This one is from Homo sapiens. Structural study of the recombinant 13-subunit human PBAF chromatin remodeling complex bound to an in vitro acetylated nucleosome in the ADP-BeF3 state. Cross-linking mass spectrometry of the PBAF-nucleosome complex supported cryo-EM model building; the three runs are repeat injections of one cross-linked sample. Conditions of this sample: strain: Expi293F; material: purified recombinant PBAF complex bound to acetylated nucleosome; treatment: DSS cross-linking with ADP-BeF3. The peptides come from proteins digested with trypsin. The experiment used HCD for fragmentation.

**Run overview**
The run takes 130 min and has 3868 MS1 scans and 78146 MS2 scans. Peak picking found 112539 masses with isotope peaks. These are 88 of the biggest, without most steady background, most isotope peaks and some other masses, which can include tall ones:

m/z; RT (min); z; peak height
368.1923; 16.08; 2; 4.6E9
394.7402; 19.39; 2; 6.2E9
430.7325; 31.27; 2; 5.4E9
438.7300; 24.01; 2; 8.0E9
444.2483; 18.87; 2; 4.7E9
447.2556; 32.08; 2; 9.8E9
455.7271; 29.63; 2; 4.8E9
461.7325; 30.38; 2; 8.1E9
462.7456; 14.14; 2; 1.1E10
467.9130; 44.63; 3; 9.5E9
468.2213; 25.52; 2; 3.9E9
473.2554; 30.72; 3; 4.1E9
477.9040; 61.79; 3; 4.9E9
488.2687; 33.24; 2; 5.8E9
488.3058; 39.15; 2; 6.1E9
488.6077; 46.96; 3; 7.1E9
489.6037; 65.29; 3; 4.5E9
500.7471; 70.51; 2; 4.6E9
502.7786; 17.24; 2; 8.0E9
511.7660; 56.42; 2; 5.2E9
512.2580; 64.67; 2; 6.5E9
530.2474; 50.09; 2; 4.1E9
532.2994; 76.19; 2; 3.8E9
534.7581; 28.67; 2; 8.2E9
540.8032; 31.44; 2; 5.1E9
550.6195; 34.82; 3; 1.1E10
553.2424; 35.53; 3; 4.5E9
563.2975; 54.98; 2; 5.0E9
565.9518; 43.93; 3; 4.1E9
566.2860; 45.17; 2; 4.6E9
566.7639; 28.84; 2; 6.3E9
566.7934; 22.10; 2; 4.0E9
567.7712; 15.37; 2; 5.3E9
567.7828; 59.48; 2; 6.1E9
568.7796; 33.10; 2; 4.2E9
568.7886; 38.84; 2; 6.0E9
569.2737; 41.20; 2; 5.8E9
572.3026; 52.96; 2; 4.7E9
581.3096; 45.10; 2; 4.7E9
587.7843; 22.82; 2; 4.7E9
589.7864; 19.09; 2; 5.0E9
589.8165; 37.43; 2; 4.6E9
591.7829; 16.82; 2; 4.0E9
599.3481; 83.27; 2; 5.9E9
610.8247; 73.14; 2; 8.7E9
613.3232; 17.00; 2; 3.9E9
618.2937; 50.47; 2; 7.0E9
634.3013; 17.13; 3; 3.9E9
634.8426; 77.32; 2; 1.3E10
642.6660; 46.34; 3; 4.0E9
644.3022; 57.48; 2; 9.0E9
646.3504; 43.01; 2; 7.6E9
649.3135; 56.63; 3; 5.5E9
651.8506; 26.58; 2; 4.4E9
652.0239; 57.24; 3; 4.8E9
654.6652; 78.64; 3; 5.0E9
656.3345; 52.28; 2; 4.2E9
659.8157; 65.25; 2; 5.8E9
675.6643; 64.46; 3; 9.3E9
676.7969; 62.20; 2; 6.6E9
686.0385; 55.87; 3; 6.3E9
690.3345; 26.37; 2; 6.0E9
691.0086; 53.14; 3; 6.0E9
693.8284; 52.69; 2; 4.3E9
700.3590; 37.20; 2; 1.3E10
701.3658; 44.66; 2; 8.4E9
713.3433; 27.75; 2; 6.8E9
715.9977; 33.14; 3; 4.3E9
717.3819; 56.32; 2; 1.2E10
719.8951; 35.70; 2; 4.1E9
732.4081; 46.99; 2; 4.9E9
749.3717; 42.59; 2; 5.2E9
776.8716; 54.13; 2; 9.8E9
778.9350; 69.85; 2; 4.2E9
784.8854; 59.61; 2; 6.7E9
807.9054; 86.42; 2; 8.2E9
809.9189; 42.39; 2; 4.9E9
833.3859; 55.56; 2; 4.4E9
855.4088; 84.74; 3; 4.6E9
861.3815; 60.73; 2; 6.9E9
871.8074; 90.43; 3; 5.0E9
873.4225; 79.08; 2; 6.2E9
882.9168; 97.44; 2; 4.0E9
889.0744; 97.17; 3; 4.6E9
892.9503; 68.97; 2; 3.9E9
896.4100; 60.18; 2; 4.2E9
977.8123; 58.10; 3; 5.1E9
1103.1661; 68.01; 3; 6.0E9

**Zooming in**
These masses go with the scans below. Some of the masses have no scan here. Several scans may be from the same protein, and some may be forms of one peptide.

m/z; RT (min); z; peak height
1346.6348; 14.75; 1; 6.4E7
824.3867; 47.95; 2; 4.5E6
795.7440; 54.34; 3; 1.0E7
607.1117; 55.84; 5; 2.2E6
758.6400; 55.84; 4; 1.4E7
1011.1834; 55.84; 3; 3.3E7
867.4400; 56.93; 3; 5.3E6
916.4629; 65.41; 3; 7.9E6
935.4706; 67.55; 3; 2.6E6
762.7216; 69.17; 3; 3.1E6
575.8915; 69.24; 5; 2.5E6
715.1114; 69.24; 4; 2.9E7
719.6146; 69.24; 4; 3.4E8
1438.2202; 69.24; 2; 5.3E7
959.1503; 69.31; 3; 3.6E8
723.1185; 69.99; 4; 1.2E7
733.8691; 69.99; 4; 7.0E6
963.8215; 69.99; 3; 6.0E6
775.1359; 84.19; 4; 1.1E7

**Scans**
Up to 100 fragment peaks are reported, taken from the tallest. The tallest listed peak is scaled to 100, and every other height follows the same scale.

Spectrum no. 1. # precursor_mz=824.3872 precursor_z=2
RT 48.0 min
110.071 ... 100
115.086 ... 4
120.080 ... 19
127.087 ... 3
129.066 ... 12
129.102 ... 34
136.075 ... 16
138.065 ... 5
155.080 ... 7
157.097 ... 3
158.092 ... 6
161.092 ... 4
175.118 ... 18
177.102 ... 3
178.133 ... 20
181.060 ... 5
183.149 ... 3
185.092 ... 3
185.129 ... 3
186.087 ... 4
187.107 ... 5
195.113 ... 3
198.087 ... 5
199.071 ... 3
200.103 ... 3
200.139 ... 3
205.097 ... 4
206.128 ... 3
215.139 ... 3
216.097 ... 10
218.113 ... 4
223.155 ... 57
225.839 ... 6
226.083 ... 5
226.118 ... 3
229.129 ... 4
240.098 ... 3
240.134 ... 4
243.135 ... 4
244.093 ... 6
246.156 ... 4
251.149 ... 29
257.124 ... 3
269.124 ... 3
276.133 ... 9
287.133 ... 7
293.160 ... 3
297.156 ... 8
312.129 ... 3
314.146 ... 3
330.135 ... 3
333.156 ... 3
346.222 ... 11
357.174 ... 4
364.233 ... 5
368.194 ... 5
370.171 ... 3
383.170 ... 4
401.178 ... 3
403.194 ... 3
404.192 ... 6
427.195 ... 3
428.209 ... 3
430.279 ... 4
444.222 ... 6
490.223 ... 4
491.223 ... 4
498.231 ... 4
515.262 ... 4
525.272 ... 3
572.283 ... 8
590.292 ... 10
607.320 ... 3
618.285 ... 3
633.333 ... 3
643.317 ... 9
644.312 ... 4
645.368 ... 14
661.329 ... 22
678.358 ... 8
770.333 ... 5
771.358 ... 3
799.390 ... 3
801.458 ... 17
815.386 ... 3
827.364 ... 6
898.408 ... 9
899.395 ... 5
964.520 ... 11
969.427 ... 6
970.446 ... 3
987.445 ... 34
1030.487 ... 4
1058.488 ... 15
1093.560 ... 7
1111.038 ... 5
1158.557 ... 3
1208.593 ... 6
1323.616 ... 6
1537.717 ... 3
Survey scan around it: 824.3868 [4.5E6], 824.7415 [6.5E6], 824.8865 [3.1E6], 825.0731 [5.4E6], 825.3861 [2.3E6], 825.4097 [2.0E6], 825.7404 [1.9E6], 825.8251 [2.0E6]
Top hit: AGFQSVAPSGGAGASGGAGAA
Probability: 0.99
Protein: SWI/SNF-related matrix-associated actin-dependent regulator of chromatin subfamily D member 1 (SMARCD1, Q96GM5)
Peak identities:
- 120.080: F immonium
- 129.066: b2
- 161.092: y2
- 186.087: int(GGA)
- 198.087: int(GAS-H2O)
- 200.103: y3-H2O
- 216.097: int(GAS)
- 218.113: y3
- 257.124: int(GAGA)
- 276.133: b3
- 287.133: int(AGAS)
- 333.156: int(GFQ)
- 370.171: int(PSGGA)
- 403.194: y6
- 404.192: b4
- 427.195: int(PSGGAG)
- 490.223: y7
- 491.223: b5
- 572.283: b6-H2O
- 590.292: b6
- 618.285: y9
- 633.333: a7
- 643.317: b7-H2O
- 661.329: b7
- 815.386: prec-H2O^2
- 969.427: y14-H2O
- 987.445: y14
- 1030.487: b12
- 1058.488: y15
- 1158.557: b14

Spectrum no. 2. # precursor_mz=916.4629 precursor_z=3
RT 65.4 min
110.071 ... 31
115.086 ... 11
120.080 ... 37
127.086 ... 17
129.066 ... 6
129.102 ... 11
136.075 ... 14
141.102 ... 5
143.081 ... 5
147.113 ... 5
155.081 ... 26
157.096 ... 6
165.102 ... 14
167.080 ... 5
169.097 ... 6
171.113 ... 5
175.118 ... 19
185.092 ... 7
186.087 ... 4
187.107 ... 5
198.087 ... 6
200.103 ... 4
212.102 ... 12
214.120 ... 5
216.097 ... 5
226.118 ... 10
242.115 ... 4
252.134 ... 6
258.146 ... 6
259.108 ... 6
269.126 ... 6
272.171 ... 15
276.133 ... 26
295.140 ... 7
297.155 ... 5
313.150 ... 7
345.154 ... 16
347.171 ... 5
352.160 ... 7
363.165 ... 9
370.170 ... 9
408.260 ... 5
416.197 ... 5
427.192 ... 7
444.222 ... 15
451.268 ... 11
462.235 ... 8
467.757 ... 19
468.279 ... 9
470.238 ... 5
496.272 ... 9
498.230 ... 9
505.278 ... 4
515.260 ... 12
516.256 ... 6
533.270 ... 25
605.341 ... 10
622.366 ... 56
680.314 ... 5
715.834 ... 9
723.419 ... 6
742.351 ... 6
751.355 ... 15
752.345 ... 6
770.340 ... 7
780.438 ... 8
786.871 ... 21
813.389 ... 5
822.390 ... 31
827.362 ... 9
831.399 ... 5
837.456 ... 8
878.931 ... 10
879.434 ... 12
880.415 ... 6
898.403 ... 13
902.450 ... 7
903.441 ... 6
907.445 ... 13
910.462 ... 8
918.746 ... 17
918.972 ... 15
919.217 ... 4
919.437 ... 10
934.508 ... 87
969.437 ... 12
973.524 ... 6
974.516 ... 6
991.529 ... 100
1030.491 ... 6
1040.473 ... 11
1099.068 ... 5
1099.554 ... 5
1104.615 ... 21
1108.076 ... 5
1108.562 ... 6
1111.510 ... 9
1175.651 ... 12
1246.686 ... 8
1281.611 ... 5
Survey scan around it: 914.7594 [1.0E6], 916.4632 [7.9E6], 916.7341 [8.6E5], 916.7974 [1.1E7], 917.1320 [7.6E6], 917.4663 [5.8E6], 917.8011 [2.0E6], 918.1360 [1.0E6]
Top hit: FQSVAPSGGAGASGGAGAAAALGPGGTPGPPVR
Probability: 0.99
Protein: SWI/SNF-related matrix-associated actin-dependent regulator of chromatin subfamily D member 1 (SMARCD1, Q96GM5)
Peak identities:
- 115.086: int(AA-CO)
- 120.080: F immonium
- 127.086: int(GP-CO)
- 129.066: int(GA)
- 141.102: int(AP-CO)
- 143.081: int(AA)
- 155.081: int(GP)
- 157.096: int(PS-CO)
- 167.080: int(PS-H2O)
- 169.097: int(AP)
- 171.113: int(VA)
- 175.118: y1
- 185.092: int(PS)
- 186.087: int(GGA)
- 187.107: int(SV)
- 198.087: int(QS-H2O)
- 200.103: int(AGA)
- 212.102: int(GPG)
- 214.120: int(AAA)
- 216.097: int(QS)
- 242.115: int(PSG)
- 252.134: int(PGP)
- 258.146: int(SVA)
- 259.108: b2-NH3
- 269.126: int(GPGG)
- 276.133: b2
- 313.150: int(APSG)
- 345.154: b3-H2O
- 363.165: b3
- 370.170: int(PSGGA)
- 427.192: int(PSGGAG)
- 444.222: b4-H2O
- 451.268: y4-NH3
- 462.235: b4
- 467.757: y10^2
- 496.272: y11^2
- 505.278: a5
- 515.260: b5-H2O
- 533.270: b5
- 605.341: y6-NH3
- 622.366: y6
- 723.419: y7
- 780.438: y8
- 813.389: b9-H2O
- 831.399: b9
- 837.456: y9
- 910.462: prec-H2O^3
- 934.508: y10
- 973.524: y11-H2O
- 991.529: y11
- 1030.491: b12
- 1099.068: y28-H2O^2
- 1099.554: y28-NH3^2
- 1104.615: y12
- 1175.651: y13
- 1246.686: y14

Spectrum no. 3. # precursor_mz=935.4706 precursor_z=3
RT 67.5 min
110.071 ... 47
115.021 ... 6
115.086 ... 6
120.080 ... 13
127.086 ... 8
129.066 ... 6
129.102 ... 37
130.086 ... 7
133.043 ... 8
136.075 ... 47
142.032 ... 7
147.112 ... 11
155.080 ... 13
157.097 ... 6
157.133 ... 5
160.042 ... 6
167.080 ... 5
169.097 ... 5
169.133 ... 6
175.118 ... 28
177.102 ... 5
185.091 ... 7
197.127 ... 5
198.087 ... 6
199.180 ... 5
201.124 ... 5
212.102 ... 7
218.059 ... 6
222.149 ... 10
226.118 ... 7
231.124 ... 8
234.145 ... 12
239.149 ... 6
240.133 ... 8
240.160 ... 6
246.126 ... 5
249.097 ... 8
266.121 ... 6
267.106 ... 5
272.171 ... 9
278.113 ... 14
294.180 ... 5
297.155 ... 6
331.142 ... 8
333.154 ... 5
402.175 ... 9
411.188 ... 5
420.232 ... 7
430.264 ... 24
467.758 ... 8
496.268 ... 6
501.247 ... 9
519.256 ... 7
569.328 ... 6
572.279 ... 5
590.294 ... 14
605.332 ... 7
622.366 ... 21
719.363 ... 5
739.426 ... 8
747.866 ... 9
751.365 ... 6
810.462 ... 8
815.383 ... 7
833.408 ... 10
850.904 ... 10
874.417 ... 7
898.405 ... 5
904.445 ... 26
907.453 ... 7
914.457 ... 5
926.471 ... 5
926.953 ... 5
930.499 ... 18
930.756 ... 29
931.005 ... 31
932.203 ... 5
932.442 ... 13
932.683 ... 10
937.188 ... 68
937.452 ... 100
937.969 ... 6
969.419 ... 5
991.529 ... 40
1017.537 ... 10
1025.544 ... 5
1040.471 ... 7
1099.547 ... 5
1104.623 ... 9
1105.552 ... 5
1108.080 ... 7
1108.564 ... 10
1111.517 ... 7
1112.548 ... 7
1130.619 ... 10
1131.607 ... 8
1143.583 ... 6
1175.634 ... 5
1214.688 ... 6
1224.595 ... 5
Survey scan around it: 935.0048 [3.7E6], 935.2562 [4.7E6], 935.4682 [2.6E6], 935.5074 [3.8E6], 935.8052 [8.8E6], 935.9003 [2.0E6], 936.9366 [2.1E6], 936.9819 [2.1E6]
Relative to scan 2, this peptide measures about 57.02 Da heavier. Shared peaks include scan 2's y1, y6, y10^2, y11, y11^2 and y12. Shifted by that mass: scan 2's b2 to 333.154 (b3 here), b4 to 519.256 (b5 here), b5 to 590.294 (b6 here).
Top hit: GFQSVAPSGGAGASGGAGAAAALGPGGTPGPPVR
Probability: 0.90
Protein: SWI/SNF-related matrix-associated actin-dependent regulator of chromatin subfamily D member 1 (SMARCD1, Q96GM5)
Peak identities:
- 120.080: F immonium
- 175.118: y1
- 177.102: a2
- 333.154: b3
- 402.175: b4-H2O
- 467.758: y10^2
- 496.268: y11^2
- 501.247: b5-H2O
- 519.256: b5
- 572.279: b6-H2O
- 590.294: b6
- 605.332: y6-NH3
- 622.366: y6
- 991.529: y11
- 1099.547: y28-NH3^2
- 1104.623: y12
- 1143.583: y29^2

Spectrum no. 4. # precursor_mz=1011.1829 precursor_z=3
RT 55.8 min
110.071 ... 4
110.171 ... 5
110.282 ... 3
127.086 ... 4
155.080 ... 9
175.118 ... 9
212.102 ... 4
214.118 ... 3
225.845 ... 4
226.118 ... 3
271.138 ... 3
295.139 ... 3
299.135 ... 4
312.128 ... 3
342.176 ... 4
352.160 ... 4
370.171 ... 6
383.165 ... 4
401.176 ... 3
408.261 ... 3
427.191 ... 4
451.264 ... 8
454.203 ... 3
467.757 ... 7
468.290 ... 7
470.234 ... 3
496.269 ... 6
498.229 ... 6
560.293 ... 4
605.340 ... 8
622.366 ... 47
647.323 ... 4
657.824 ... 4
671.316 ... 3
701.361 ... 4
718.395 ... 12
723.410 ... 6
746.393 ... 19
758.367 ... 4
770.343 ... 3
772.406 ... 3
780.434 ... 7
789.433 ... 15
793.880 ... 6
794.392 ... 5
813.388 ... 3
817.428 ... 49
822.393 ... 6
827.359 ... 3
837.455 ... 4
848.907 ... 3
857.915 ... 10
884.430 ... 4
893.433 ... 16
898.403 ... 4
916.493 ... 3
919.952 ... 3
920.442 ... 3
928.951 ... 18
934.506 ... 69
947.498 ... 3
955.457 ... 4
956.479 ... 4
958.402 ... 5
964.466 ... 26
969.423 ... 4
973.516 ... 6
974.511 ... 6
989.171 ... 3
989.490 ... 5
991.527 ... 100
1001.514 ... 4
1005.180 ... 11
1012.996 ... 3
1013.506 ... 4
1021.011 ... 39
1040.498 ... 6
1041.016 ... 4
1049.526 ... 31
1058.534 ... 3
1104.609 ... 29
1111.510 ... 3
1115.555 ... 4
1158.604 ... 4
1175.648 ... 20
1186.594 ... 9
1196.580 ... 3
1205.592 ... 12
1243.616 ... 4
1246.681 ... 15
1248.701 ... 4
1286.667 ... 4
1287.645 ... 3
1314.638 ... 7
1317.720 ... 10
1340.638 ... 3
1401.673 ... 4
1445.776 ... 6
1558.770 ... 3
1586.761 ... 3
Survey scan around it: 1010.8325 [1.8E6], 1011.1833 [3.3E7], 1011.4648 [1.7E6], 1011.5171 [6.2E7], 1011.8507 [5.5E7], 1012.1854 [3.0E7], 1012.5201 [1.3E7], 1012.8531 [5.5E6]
Compared with scan 3, the neutral mass is about 227.14 Da heavier. Shared peaks include scan 3's y1, y6, y10^2, y11, y11^2 and y12. Moved by the same mass: scan 3's b3 to 560.293 (b5 here), b5 to 746.393 (b7 here), b6 to 817.428 (b8 here).
Top hit: RAGFQSVAPSGGAGASGGAGAAAALGPGGTPGPPVR
Probability: 0.99
Protein: SWI/SNF-related matrix-associated actin-dependent regulator of chromatin subfamily D member 1 (SMARCD1, Q96GM5)
Peak identities:
- 127.086: int(GP-CO)
- 155.080: int(GP)
- 175.118: y1
- 212.102: int(GPG)
- 214.118: int(AAA)
- 271.138: int(AGAA)
- 299.135: int(PSGG)
- 370.171: int(PSGGA)
- 427.191: int(PSGGAG)
- 451.264: y4-NH3
- 467.757: y10^2
- 468.290: y4
- 496.269: y11^2
- 560.293: b5
- 605.340: y6-NH3
- 622.366: y6
- 647.323: b6
- 657.824: b15^2
- 718.395: a7
- 723.410: y7
- 746.393: b7
- 758.367: b18^2
- 780.434: y8
- 789.433: a8
- 793.880: b19^2
- 813.388: b20-H2O^2
- 817.428: b8
- 822.393: b20^2
- 837.455: y9
- 848.907: b21-H2O^2
- 857.915: b21^2
- 884.430: b22-H2O^2
- 893.433: b22^2
- 916.493: y10-H2O
- 919.952: b23-H2O^2
- 920.442: b23-NH3^2
- 928.951: b23^2
- 934.506: y10
- 955.457: b24-H2O^2
- 964.466: b24^2
- 973.516: y11-H2O
- 974.511: y11-NH3
- 991.527: y11
- 1001.514: b10
- 1005.180: prec-H2O^3
- 1021.011: b25^2
- 1041.016: b26-NH3^2
- 1049.526: b26^2
- 1058.534: b11
- 1104.609: y12
- 1115.555: b12
- 1158.604: a13
- 1175.648: y13
- 1186.594: b13
- 1196.580: b30-H2O^2
- 1205.592: b30^2
- 1243.616: b14
- 1246.681: y14
- 1314.638: b15
- 1317.720: y15
- 1401.673: b16
- 1445.776: y17
- 1558.770: a19
- 1586.761: b19

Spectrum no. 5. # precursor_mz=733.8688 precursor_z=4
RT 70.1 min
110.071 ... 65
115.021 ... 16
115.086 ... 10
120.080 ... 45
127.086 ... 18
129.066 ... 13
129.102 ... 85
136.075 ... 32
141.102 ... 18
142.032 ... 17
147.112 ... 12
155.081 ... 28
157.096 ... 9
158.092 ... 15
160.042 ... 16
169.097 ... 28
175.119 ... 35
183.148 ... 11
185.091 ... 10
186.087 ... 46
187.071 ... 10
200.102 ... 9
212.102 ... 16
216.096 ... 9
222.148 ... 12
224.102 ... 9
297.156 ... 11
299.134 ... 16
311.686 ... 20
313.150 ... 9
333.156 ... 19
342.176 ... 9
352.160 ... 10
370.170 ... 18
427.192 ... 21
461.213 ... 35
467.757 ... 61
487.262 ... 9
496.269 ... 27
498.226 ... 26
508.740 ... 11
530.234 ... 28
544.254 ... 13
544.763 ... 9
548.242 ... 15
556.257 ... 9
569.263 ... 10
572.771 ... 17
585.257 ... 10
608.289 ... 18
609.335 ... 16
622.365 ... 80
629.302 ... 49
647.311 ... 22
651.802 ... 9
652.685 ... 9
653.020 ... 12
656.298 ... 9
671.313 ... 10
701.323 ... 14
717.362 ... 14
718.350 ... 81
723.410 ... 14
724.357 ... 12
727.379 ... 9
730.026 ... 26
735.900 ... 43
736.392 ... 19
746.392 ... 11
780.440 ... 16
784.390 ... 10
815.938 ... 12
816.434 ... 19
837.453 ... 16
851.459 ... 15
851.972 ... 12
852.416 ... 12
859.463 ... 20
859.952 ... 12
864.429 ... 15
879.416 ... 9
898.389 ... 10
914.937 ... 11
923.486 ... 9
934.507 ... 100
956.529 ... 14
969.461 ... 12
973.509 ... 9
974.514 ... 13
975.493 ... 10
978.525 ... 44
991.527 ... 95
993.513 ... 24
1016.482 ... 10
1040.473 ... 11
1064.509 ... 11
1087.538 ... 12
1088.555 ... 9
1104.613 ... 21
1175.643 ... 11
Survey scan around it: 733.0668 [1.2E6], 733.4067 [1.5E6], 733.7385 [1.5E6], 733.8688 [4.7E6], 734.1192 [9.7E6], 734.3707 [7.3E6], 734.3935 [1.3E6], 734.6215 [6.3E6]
Relative to scan 4, this peptide measures about 99.08 Da lighter. Recurring here: that scan's y8, y9, y10, y10^2, y11, y11^2, y12 and y13. Shifted by that mass: scan 4's b5 to 461.213 (b4 here), b6 to 548.242 (b5 here), b7 to 647.311 (b6 here), b8 to 718.350 (b7 here), b12 to 1016.482 (b11 here).
Top hit: (cam)-AGFQSVAPSGGAGASGGAGAAAALGPGGTPGPPVR
Probability: 0.75
Protein: SWI/SNF-related matrix-associated actin-dependent regulator of chromatin subfamily D member 1 (SMARCD1, Q96GM5), if the peptide is right
Peak identities:
- 120.080: F immonium
- 127.086: int(GP-CO)
- 129.066: b1
- 141.102: int(AP-CO)
- 155.081: int(GP)
- 157.096: int(PS-CO)
- 158.092: a2
- 169.097: int(AP)
- 175.119: y1
- 185.091: int(PS)
- 186.087: b2
- 200.102: int(AGA)
- 212.102: int(GPG)
- 216.096: int(QS)
- 299.134: int(PSGG)
- 311.686: y6^2
- 313.150: int(APSG)
- 333.156: b3
- 370.170: int(PSGGA)
- 427.192: int(PSGGAG)
- 461.213: b4
- 467.757: y10^2
- 487.262: y11-H2O^2
- 496.269: y11^2
- 530.234: b5-H2O
- 548.242: b5
- 622.365: y6
- 629.302: b6-H2O
- 647.311: b6
- 701.323: b7-NH3
- 718.350: b7
- 723.410: y7
- 780.440: y8
- 815.938: y20^2
- 816.434: y20^2 isotope
- 837.453: y9
- 859.463: y21^2
- 923.486: y23^2
- 934.507: y10
- 973.509: y11-H2O
- 974.514: y11-NH3
- 991.527: y11
- 1016.482: b11
- 1104.613: y12
- 1175.643: y13

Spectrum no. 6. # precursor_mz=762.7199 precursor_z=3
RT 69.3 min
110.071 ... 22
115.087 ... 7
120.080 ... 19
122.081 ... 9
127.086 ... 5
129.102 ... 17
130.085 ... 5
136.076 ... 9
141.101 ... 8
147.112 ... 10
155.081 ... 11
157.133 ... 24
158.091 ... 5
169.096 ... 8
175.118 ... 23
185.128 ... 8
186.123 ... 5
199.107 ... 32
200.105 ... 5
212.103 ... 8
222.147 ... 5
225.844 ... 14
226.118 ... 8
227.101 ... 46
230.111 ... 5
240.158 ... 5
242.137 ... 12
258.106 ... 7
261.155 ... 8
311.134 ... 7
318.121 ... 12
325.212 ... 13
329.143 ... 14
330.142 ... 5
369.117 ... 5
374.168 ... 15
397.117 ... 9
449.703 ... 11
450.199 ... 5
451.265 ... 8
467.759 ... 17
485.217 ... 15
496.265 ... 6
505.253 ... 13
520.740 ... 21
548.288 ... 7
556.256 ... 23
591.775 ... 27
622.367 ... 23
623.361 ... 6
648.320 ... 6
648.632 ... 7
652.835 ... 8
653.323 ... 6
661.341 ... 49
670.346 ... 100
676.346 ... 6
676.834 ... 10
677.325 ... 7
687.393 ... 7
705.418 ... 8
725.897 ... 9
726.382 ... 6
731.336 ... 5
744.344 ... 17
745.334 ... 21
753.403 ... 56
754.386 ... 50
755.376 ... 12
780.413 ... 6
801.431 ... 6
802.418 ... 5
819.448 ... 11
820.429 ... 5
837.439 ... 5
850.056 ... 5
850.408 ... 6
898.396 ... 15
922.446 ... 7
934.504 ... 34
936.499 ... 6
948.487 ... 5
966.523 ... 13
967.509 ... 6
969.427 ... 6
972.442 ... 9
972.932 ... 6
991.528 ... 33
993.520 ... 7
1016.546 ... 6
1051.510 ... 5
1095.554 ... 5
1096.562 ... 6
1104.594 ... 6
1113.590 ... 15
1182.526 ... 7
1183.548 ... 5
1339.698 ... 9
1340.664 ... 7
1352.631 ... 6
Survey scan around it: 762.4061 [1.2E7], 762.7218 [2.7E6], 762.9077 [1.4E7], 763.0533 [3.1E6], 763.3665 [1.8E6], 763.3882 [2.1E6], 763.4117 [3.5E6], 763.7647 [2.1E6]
Compared with scan 2, the neutral mass is about 461.23 Da lighter. Recurring here: scan 2's y1, y6, y10, y10^2, y11 and y11^2.
Top hit: APSGGAGASGGAGAAAALGPGGTPGPPVR
Probability: 0.90
Protein: SWI/SNF-related matrix-associated actin-dependent regulator of chromatin subfamily D member 1 (SMARCD1, Q96GM5)
Peak identities:
- 141.101: a2
- 158.091: y1-NH3
- 169.096: b2
- 175.118: y1
- 186.123: y3^2
- 451.265: y4-NH3
- 467.759: y10^2
- 496.265: y11^2
- 622.367: y6
- 819.448: y9-H2O
- 820.429: y9-NH3
- 898.396: b13
- 934.504: y10
- 969.427: b14
- 991.528: y11

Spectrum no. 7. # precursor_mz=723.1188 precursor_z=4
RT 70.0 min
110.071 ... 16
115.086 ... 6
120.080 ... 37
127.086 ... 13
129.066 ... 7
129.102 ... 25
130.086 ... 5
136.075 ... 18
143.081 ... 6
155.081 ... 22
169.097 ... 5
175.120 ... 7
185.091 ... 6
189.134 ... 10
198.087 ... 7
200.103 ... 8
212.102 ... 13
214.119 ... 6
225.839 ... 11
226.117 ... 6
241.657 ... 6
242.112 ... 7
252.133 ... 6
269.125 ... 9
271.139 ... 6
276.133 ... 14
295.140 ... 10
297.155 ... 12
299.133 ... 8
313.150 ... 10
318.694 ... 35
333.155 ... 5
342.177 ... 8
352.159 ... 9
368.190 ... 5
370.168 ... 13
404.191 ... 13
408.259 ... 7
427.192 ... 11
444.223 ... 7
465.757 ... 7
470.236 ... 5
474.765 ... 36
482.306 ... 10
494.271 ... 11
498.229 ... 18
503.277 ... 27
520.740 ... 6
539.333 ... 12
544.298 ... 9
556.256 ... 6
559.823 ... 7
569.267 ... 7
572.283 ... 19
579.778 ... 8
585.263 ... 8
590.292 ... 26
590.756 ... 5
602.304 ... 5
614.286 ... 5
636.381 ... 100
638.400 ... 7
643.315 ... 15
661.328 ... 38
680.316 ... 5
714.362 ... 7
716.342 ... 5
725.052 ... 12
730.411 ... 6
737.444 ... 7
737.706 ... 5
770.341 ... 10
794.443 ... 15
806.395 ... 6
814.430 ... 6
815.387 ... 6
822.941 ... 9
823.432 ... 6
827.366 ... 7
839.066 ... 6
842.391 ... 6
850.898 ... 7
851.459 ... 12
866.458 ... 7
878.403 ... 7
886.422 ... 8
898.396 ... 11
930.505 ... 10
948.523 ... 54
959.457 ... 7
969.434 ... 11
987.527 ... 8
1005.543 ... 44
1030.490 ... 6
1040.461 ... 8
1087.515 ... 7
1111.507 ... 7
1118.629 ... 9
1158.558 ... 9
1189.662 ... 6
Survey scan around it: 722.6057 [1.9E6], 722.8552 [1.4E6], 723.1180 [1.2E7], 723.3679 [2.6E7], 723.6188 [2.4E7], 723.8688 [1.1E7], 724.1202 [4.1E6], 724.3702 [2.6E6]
Compared with scan 1, the neutral mass is about 1241.69 Da heavier. Recurring here: that scan's b2, b3, b4, b6, b7, b12 and b14.
Top hit: AGFQSVAPSGGAGASGGAGAAAALGPGGTPGPPVR(me)
Probability: 0.85
Protein: SWI/SNF-related matrix-associated actin-dependent regulator of chromatin subfamily D member 1 (SMARCD1, Q96GM5)
Peak identities:
- 115.086: int(AA-CO)
- 120.080: F immonium
- 127.086: int(GP-CO)
- 129.066: b2
- 143.081: int(AA)
- 155.081: int(GP)
- 169.097: int(AP)
- 185.091: int(PS)
- 189.134: y1
- 200.103: int(AGA)
- 212.102: int(GPG)
- 214.119: int(AAA)
- 241.657: y4^2
- 242.112: int(PSG)
- 252.133: int(PGP)
- 269.125: int(GPGG)
- 271.139: int(AGAA)
- 276.133: b3
- 299.133: int(PSGG)
- 313.150: int(APSG)
- 318.694: y6^2
- 333.155: int(GFQ)
- 370.168: int(PSGGA)
- 404.191: b4
- 427.192: int(PSGGAG)
- 465.757: y10-H2O^2
- 474.765: y10^2
- 482.306: y4
- 494.271: y11-H2O^2
- 503.277: y11^2
- 539.333: y5
- 559.823: y12^2
- 572.283: b6-H2O
- 590.292: b6
- 636.381: y6
- 643.315: b7-H2O
- 661.328: b7
- 794.443: y8
- 814.430: y20-NH3^2
- 822.941: y20^2
- 866.458: y21^2
- 948.523: y10
- 959.457: b11
- 987.527: y11-H2O
- 1005.543: y11
- 1030.490: b12
- 1087.515: b13
- 1118.629: y12
- 1158.558: b14
- 1189.662: y13

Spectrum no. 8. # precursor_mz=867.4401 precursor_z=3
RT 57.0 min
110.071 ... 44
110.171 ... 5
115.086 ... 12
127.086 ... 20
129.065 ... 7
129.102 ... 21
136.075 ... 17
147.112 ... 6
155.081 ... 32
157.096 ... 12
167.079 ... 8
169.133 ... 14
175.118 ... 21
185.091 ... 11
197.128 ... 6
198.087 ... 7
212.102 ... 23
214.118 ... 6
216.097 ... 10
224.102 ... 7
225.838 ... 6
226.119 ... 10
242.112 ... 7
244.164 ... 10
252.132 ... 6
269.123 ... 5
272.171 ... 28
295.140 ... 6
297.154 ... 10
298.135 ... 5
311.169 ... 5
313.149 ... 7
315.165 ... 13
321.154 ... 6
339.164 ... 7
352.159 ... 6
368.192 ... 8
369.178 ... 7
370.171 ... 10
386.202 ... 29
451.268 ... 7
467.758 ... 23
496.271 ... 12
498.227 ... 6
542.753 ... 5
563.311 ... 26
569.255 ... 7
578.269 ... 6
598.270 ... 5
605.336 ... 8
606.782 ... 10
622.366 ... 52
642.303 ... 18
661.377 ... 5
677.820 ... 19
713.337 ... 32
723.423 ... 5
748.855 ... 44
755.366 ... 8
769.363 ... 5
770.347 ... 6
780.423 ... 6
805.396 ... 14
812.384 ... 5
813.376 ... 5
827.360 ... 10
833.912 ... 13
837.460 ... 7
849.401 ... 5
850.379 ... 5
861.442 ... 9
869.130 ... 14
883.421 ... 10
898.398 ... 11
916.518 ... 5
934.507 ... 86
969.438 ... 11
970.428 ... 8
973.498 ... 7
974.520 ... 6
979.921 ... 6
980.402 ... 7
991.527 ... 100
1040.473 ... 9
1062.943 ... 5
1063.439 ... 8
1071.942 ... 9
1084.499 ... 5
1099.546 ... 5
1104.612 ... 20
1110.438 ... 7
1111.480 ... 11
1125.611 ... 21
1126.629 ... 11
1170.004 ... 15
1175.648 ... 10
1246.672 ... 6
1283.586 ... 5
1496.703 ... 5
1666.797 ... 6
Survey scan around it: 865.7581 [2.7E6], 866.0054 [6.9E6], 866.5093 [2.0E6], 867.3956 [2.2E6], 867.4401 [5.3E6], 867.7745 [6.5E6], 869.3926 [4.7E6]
Compared with scan 2, this peptide measures about 147.07 Da lighter. Recurring here: scan 2's y6, y9, y10, y10^2, y11, y11^2, y12 and y13. Moved by the same mass: that scan's b3 to 216.097 (b2 here), b4 to 315.165 (b3 here), b5 to 386.202 (b4 here), b12 to 883.421 (b11 here).
Top hit: QSVAPSGGAGASGGAGAAAALGPGGTPGPPVR
Probability: 0.98
Protein: SWI/SNF-related matrix-associated actin-dependent regulator of chromatin subfamily D member 1 (SMARCD1, Q96GM5)
Peak identities:
- 127.086: int(GP-CO)
- 129.065: int(GA)
- 155.081: int(GP)
- 157.096: int(PS-CO)
- 169.133: int(PV-CO)
- 175.118: y1
- 185.091: int(PS)
- 197.128: int(PV)
- 198.087: b2-H2O
- 212.102: int(GPG)
- 214.118: int(AAA)
- 216.097: b2
- 224.102: int(PSG-H2O)
- 242.112: int(PSG)
- 252.132: int(PGP)
- 269.123: int(GPGG)
- 297.154: b3-H2O
- 298.135: b3-NH3
- 313.149: int(APSG)
- 315.165: b3
- 368.192: b4-H2O
- 369.178: b4-NH3
- 370.171: int(PSGGA)
- 386.202: b4
- 451.268: y4-NH3
- 467.758: y10^2
- 496.271: y11^2
- 605.336: y6-NH3
- 622.366: y6
- 755.366: b9
- 812.384: b10
- 837.460: y9
- 861.442: prec-H2O^3
- 883.421: b11
- 934.507: y10
- 991.527: y11
- 1084.499: b14
- 1099.546: y28-NH3^2
- 1104.612: y12
- 1175.648: y13
- 1283.586: b17
- 1496.703: b20
- 1666.797: b22

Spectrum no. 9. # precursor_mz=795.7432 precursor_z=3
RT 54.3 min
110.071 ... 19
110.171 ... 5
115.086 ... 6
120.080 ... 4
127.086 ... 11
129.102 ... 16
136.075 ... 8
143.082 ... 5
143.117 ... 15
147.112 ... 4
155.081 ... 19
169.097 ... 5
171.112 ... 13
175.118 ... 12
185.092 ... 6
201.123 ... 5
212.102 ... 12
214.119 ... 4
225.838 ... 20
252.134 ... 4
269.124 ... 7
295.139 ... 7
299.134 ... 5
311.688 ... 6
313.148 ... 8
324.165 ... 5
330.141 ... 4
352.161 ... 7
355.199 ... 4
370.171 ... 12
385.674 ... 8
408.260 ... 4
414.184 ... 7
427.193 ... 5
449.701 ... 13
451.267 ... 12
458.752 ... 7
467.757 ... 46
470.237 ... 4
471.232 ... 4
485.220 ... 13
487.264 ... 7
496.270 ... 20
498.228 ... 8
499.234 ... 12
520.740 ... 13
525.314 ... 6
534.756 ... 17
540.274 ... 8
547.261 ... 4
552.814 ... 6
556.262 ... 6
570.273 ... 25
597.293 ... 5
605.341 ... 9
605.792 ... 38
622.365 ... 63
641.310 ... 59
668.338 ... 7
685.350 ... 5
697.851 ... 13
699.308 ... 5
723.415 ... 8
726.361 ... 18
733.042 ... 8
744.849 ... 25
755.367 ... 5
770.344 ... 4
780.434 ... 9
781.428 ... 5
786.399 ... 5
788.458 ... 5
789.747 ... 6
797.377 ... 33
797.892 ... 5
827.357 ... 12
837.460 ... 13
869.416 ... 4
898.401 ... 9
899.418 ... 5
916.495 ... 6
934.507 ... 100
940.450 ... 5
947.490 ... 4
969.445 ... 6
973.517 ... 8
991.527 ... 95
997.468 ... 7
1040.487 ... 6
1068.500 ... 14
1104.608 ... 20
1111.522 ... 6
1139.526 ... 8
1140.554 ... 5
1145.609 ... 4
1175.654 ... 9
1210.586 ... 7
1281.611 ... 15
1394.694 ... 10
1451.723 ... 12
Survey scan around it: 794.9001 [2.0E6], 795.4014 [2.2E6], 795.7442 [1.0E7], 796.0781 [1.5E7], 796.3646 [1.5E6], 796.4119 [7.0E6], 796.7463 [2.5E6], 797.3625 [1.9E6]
Against scan 6, the neutral mass is about 99.07 Da heavier. Shared peaks include scan 6's y1, y6, y10, y10^2, y11 and y11^2. Shifted by that mass: that scan's b13 to 997.468 (b14 here), b14 to 1068.500 (b15 here).
Top hit: VAPSGGAGASGGAGAAAALGPGGTPGPPVR
Probability: 0.99
Protein: SWI/SNF-related matrix-associated actin-dependent regulator of chromatin subfamily D member 1 (SMARCD1, Q96GM5)
Peak identities:
- 115.086: int(AA-CO)
- 127.086: int(GP-CO)
- 143.082: int(AA)
- 143.117: a2
- 155.081: int(GP)
- 169.097: int(AP)
- 171.112: b2
- 175.118: y1
- 185.092: int(PS)
- 212.102: int(GPG)
- 214.119: int(AAA)
- 252.134: int(PGP)
- 269.124: int(GPGG)
- 299.134: int(PSGG)
- 311.688: y6^2
- 313.148: int(APSG)
- 355.199: b4
- 370.171: int(PSGGA)
- 427.193: int(PSGGAG)
- 451.267: y4-NH3
- 458.752: y10-H2O^2
- 467.757: y10^2
- 487.264: y11-H2O^2
- 496.270: y11^2
- 525.314: y5
- 540.274: b7
- 552.814: y12^2
- 597.293: b8
- 605.341: y6-NH3
- 622.365: y6
- 668.338: b9
- 723.415: y7
- 755.367: b10
- 780.434: y8
- 789.747: prec-H2O^3
- 837.460: y9
- 869.416: b12
- 916.495: y10-H2O
- 934.507: y10
- 940.450: b13
- 973.517: y11-H2O
- 991.527: y11
- 997.468: b14
- 1068.500: b15
- 1104.608: y12
- 1139.526: b16
- 1175.654: y13
- 1210.586: b17
- 1281.611: b18
- 1394.694: b19
- 1451.723: b20

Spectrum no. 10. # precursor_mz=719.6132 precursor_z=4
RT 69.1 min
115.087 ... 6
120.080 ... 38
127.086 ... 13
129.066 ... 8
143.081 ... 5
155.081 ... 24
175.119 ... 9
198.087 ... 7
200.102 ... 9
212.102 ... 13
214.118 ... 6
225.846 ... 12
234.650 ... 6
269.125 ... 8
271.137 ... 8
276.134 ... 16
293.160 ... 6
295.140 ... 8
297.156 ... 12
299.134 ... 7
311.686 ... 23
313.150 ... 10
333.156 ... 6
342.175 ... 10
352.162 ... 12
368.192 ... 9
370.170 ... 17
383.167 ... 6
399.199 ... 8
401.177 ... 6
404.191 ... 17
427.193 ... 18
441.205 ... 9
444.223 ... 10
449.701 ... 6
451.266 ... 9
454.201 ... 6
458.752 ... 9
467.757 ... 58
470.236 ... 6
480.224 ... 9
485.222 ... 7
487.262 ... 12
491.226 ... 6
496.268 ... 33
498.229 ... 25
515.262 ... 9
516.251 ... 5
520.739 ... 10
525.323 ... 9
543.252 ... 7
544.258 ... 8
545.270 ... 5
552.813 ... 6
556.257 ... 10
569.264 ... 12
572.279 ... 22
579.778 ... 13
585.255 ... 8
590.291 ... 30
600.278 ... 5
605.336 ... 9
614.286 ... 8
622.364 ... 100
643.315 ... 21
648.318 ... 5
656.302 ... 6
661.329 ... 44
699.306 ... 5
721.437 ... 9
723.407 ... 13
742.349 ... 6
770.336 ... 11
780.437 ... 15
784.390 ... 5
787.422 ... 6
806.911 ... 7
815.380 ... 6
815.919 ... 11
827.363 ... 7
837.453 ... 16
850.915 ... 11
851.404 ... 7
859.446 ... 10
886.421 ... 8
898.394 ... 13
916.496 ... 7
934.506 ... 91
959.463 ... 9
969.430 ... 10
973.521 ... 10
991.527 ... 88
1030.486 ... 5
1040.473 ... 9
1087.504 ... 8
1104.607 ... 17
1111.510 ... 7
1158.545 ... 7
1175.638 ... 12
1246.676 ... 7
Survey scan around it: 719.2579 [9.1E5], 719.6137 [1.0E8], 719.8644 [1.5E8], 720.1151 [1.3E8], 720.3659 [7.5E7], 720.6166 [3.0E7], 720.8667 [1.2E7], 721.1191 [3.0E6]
Relative to scan 7, this peptide measures about 14.02 Da lighter. Shared peaks include that scan's b3, b4, b6, b7, b11, b12, b13 and b14. Shifted by that mass, divided by the ion's charge: scan 7's y4^2 to 234.650, y5 to 525.323, y6 to 622.364, y6^2 to 311.686, y8 to 780.437.
Top hit: AGFQSVAPSGGAGASGGAGAAAALGPGGTPGPPVR
Probability: 0.99
Protein: SWI/SNF-related matrix-associated actin-dependent regulator of chromatin subfamily D member 1 (SMARCD1, Q96GM5)
Peak identities:
- 115.087: int(AA-CO)
- 120.080: F immonium
- 127.086: int(GP-CO)
- 129.066: b2
- 143.081: int(AA)
- 155.081: int(GP)
- 175.119: y1
- 200.102: int(AGA)
- 212.102: int(GPG)
- 214.118: int(AAA)
- 234.650: y4^2
- 269.125: int(GPGG)
- 271.137: int(AGAA)
- 276.134: b3
- 299.134: int(PSGG)
- 311.686: y6^2
- 313.150: int(APSG)
- 333.156: int(GFQ)
- 370.170: int(PSGGA)
- 404.191: b4
- 427.193: int(PSGGAG)
- 451.266: y4-NH3
- 458.752: y10-H2O^2
- 467.757: y10^2
- 487.262: y11-H2O^2
- 491.226: b5
- 496.268: y11^2
- 525.323: y5
- 552.813: y12^2
- 572.279: b6-H2O
- 590.291: b6
- 605.336: y6-NH3
- 622.364: y6
- 643.315: b7-H2O
- 661.329: b7
- 723.407: y7
- 780.437: y8
- 787.422: y19^2
- 837.453: y9
- 859.446: y21^2
- 916.496: y10-H2O
- 934.506: y10
- 959.463: b11
- 973.521: y11-H2O
- 991.527: y11
- 1030.486: b12
- 1087.504: b13
- 1104.607: y12
- 1158.545: b14
- 1175.638: y13
- 1246.676: y14

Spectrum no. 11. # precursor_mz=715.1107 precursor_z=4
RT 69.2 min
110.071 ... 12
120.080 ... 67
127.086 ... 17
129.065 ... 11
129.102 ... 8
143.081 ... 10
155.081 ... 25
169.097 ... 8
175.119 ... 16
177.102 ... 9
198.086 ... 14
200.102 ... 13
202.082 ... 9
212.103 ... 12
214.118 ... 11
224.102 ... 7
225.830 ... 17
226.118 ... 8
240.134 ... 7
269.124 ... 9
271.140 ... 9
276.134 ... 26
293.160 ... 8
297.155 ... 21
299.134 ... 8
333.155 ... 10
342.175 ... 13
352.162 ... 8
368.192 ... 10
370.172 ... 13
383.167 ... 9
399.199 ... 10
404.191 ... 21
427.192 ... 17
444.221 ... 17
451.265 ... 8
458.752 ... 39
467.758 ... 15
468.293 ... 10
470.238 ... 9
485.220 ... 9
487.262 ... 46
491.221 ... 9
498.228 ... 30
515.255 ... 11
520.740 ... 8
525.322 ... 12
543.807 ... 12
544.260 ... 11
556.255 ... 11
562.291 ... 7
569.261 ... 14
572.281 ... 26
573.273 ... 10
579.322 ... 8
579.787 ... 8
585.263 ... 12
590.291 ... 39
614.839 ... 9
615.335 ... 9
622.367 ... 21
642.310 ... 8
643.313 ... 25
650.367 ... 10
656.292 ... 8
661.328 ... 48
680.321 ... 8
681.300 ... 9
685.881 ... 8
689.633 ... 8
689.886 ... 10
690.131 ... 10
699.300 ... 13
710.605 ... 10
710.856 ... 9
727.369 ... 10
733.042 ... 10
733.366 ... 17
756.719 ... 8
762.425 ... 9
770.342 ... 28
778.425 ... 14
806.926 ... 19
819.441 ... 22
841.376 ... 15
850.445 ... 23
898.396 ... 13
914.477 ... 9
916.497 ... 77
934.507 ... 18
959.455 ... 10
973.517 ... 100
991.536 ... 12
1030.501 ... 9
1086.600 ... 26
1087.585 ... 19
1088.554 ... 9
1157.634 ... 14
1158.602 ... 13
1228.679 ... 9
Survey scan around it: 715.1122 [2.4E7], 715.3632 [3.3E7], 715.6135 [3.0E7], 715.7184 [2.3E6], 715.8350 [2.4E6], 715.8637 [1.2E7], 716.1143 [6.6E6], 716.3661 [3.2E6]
Top hit: no peptide assigned

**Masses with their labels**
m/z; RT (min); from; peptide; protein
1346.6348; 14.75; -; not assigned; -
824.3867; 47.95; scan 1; AGFQSVAPSGGAGASGGAGAA; SMARCD1
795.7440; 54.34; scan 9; VAPSGGAGASGGAGAAAALGPGGTPGPPVR; SMARCD1
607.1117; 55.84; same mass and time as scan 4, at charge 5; RAGFQSVAPSGGAGASGGAGAAAALGPGGTPGPPVR; SMARCD1
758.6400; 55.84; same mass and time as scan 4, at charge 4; RAGFQSVAPSGGAGASGGAGAAAALGPGGTPGPPVR; SMARCD1
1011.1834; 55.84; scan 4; RAGFQSVAPSGGAGASGGAGAAAALGPGGTPGPPVR; SMARCD1
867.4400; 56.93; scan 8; QSVAPSGGAGASGGAGAAAALGPGGTPGPPVR; SMARCD1
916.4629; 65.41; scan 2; FQSVAPSGGAGASGGAGAAAALGPGGTPGPPVR; SMARCD1
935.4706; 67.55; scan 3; GFQSVAPSGGAGASGGAGAAAALGPGGTPGPPVR; SMARCD1
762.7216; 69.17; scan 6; APSGGAGASGGAGAAAALGPGGTPGPPVR; SMARCD1
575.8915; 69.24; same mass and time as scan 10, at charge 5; AGFQSVAPSGGAGASGGAGAAAALGPGGTPGPPVR; SMARCD1
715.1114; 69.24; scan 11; not assigned; -
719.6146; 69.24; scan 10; AGFQSVAPSGGAGASGGAGAAAALGPGGTPGPPVR; SMARCD1
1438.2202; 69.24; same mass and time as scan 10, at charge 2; AGFQSVAPSGGAGASGGAGAAAALGPGGTPGPPVR; SMARCD1
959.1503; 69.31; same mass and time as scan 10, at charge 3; AGFQSVAPSGGAGASGGAGAAAALGPGGTPGPPVR; SMARCD1
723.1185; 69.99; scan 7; AGFQSVAPSGGAGASGGAGAAAALGPGGTPGPPVR(me); SMARCD1
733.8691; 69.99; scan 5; (cam)-AGFQSVAPSGGAGASGGAGAAAALGPGGTPGPPVR (uncertain); SMARCD1, if the peptide is right
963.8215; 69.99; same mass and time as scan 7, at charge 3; AGFQSVAPSGGAGASGGAGAAAALGPGGTPGPPVR(me); SMARCD1
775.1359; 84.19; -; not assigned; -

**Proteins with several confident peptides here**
- Scans 1, 2, 3, 4, 6, 7, 8, 9 and 10: 8 peptides of SWI/SNF-related matrix-associated actin-dependent regulator of chromatin subfamily D member 1 (SMARCD1, Q96GM5). These scans cover residues 4-39 of its 515 residues. Scan 5 may belong here too.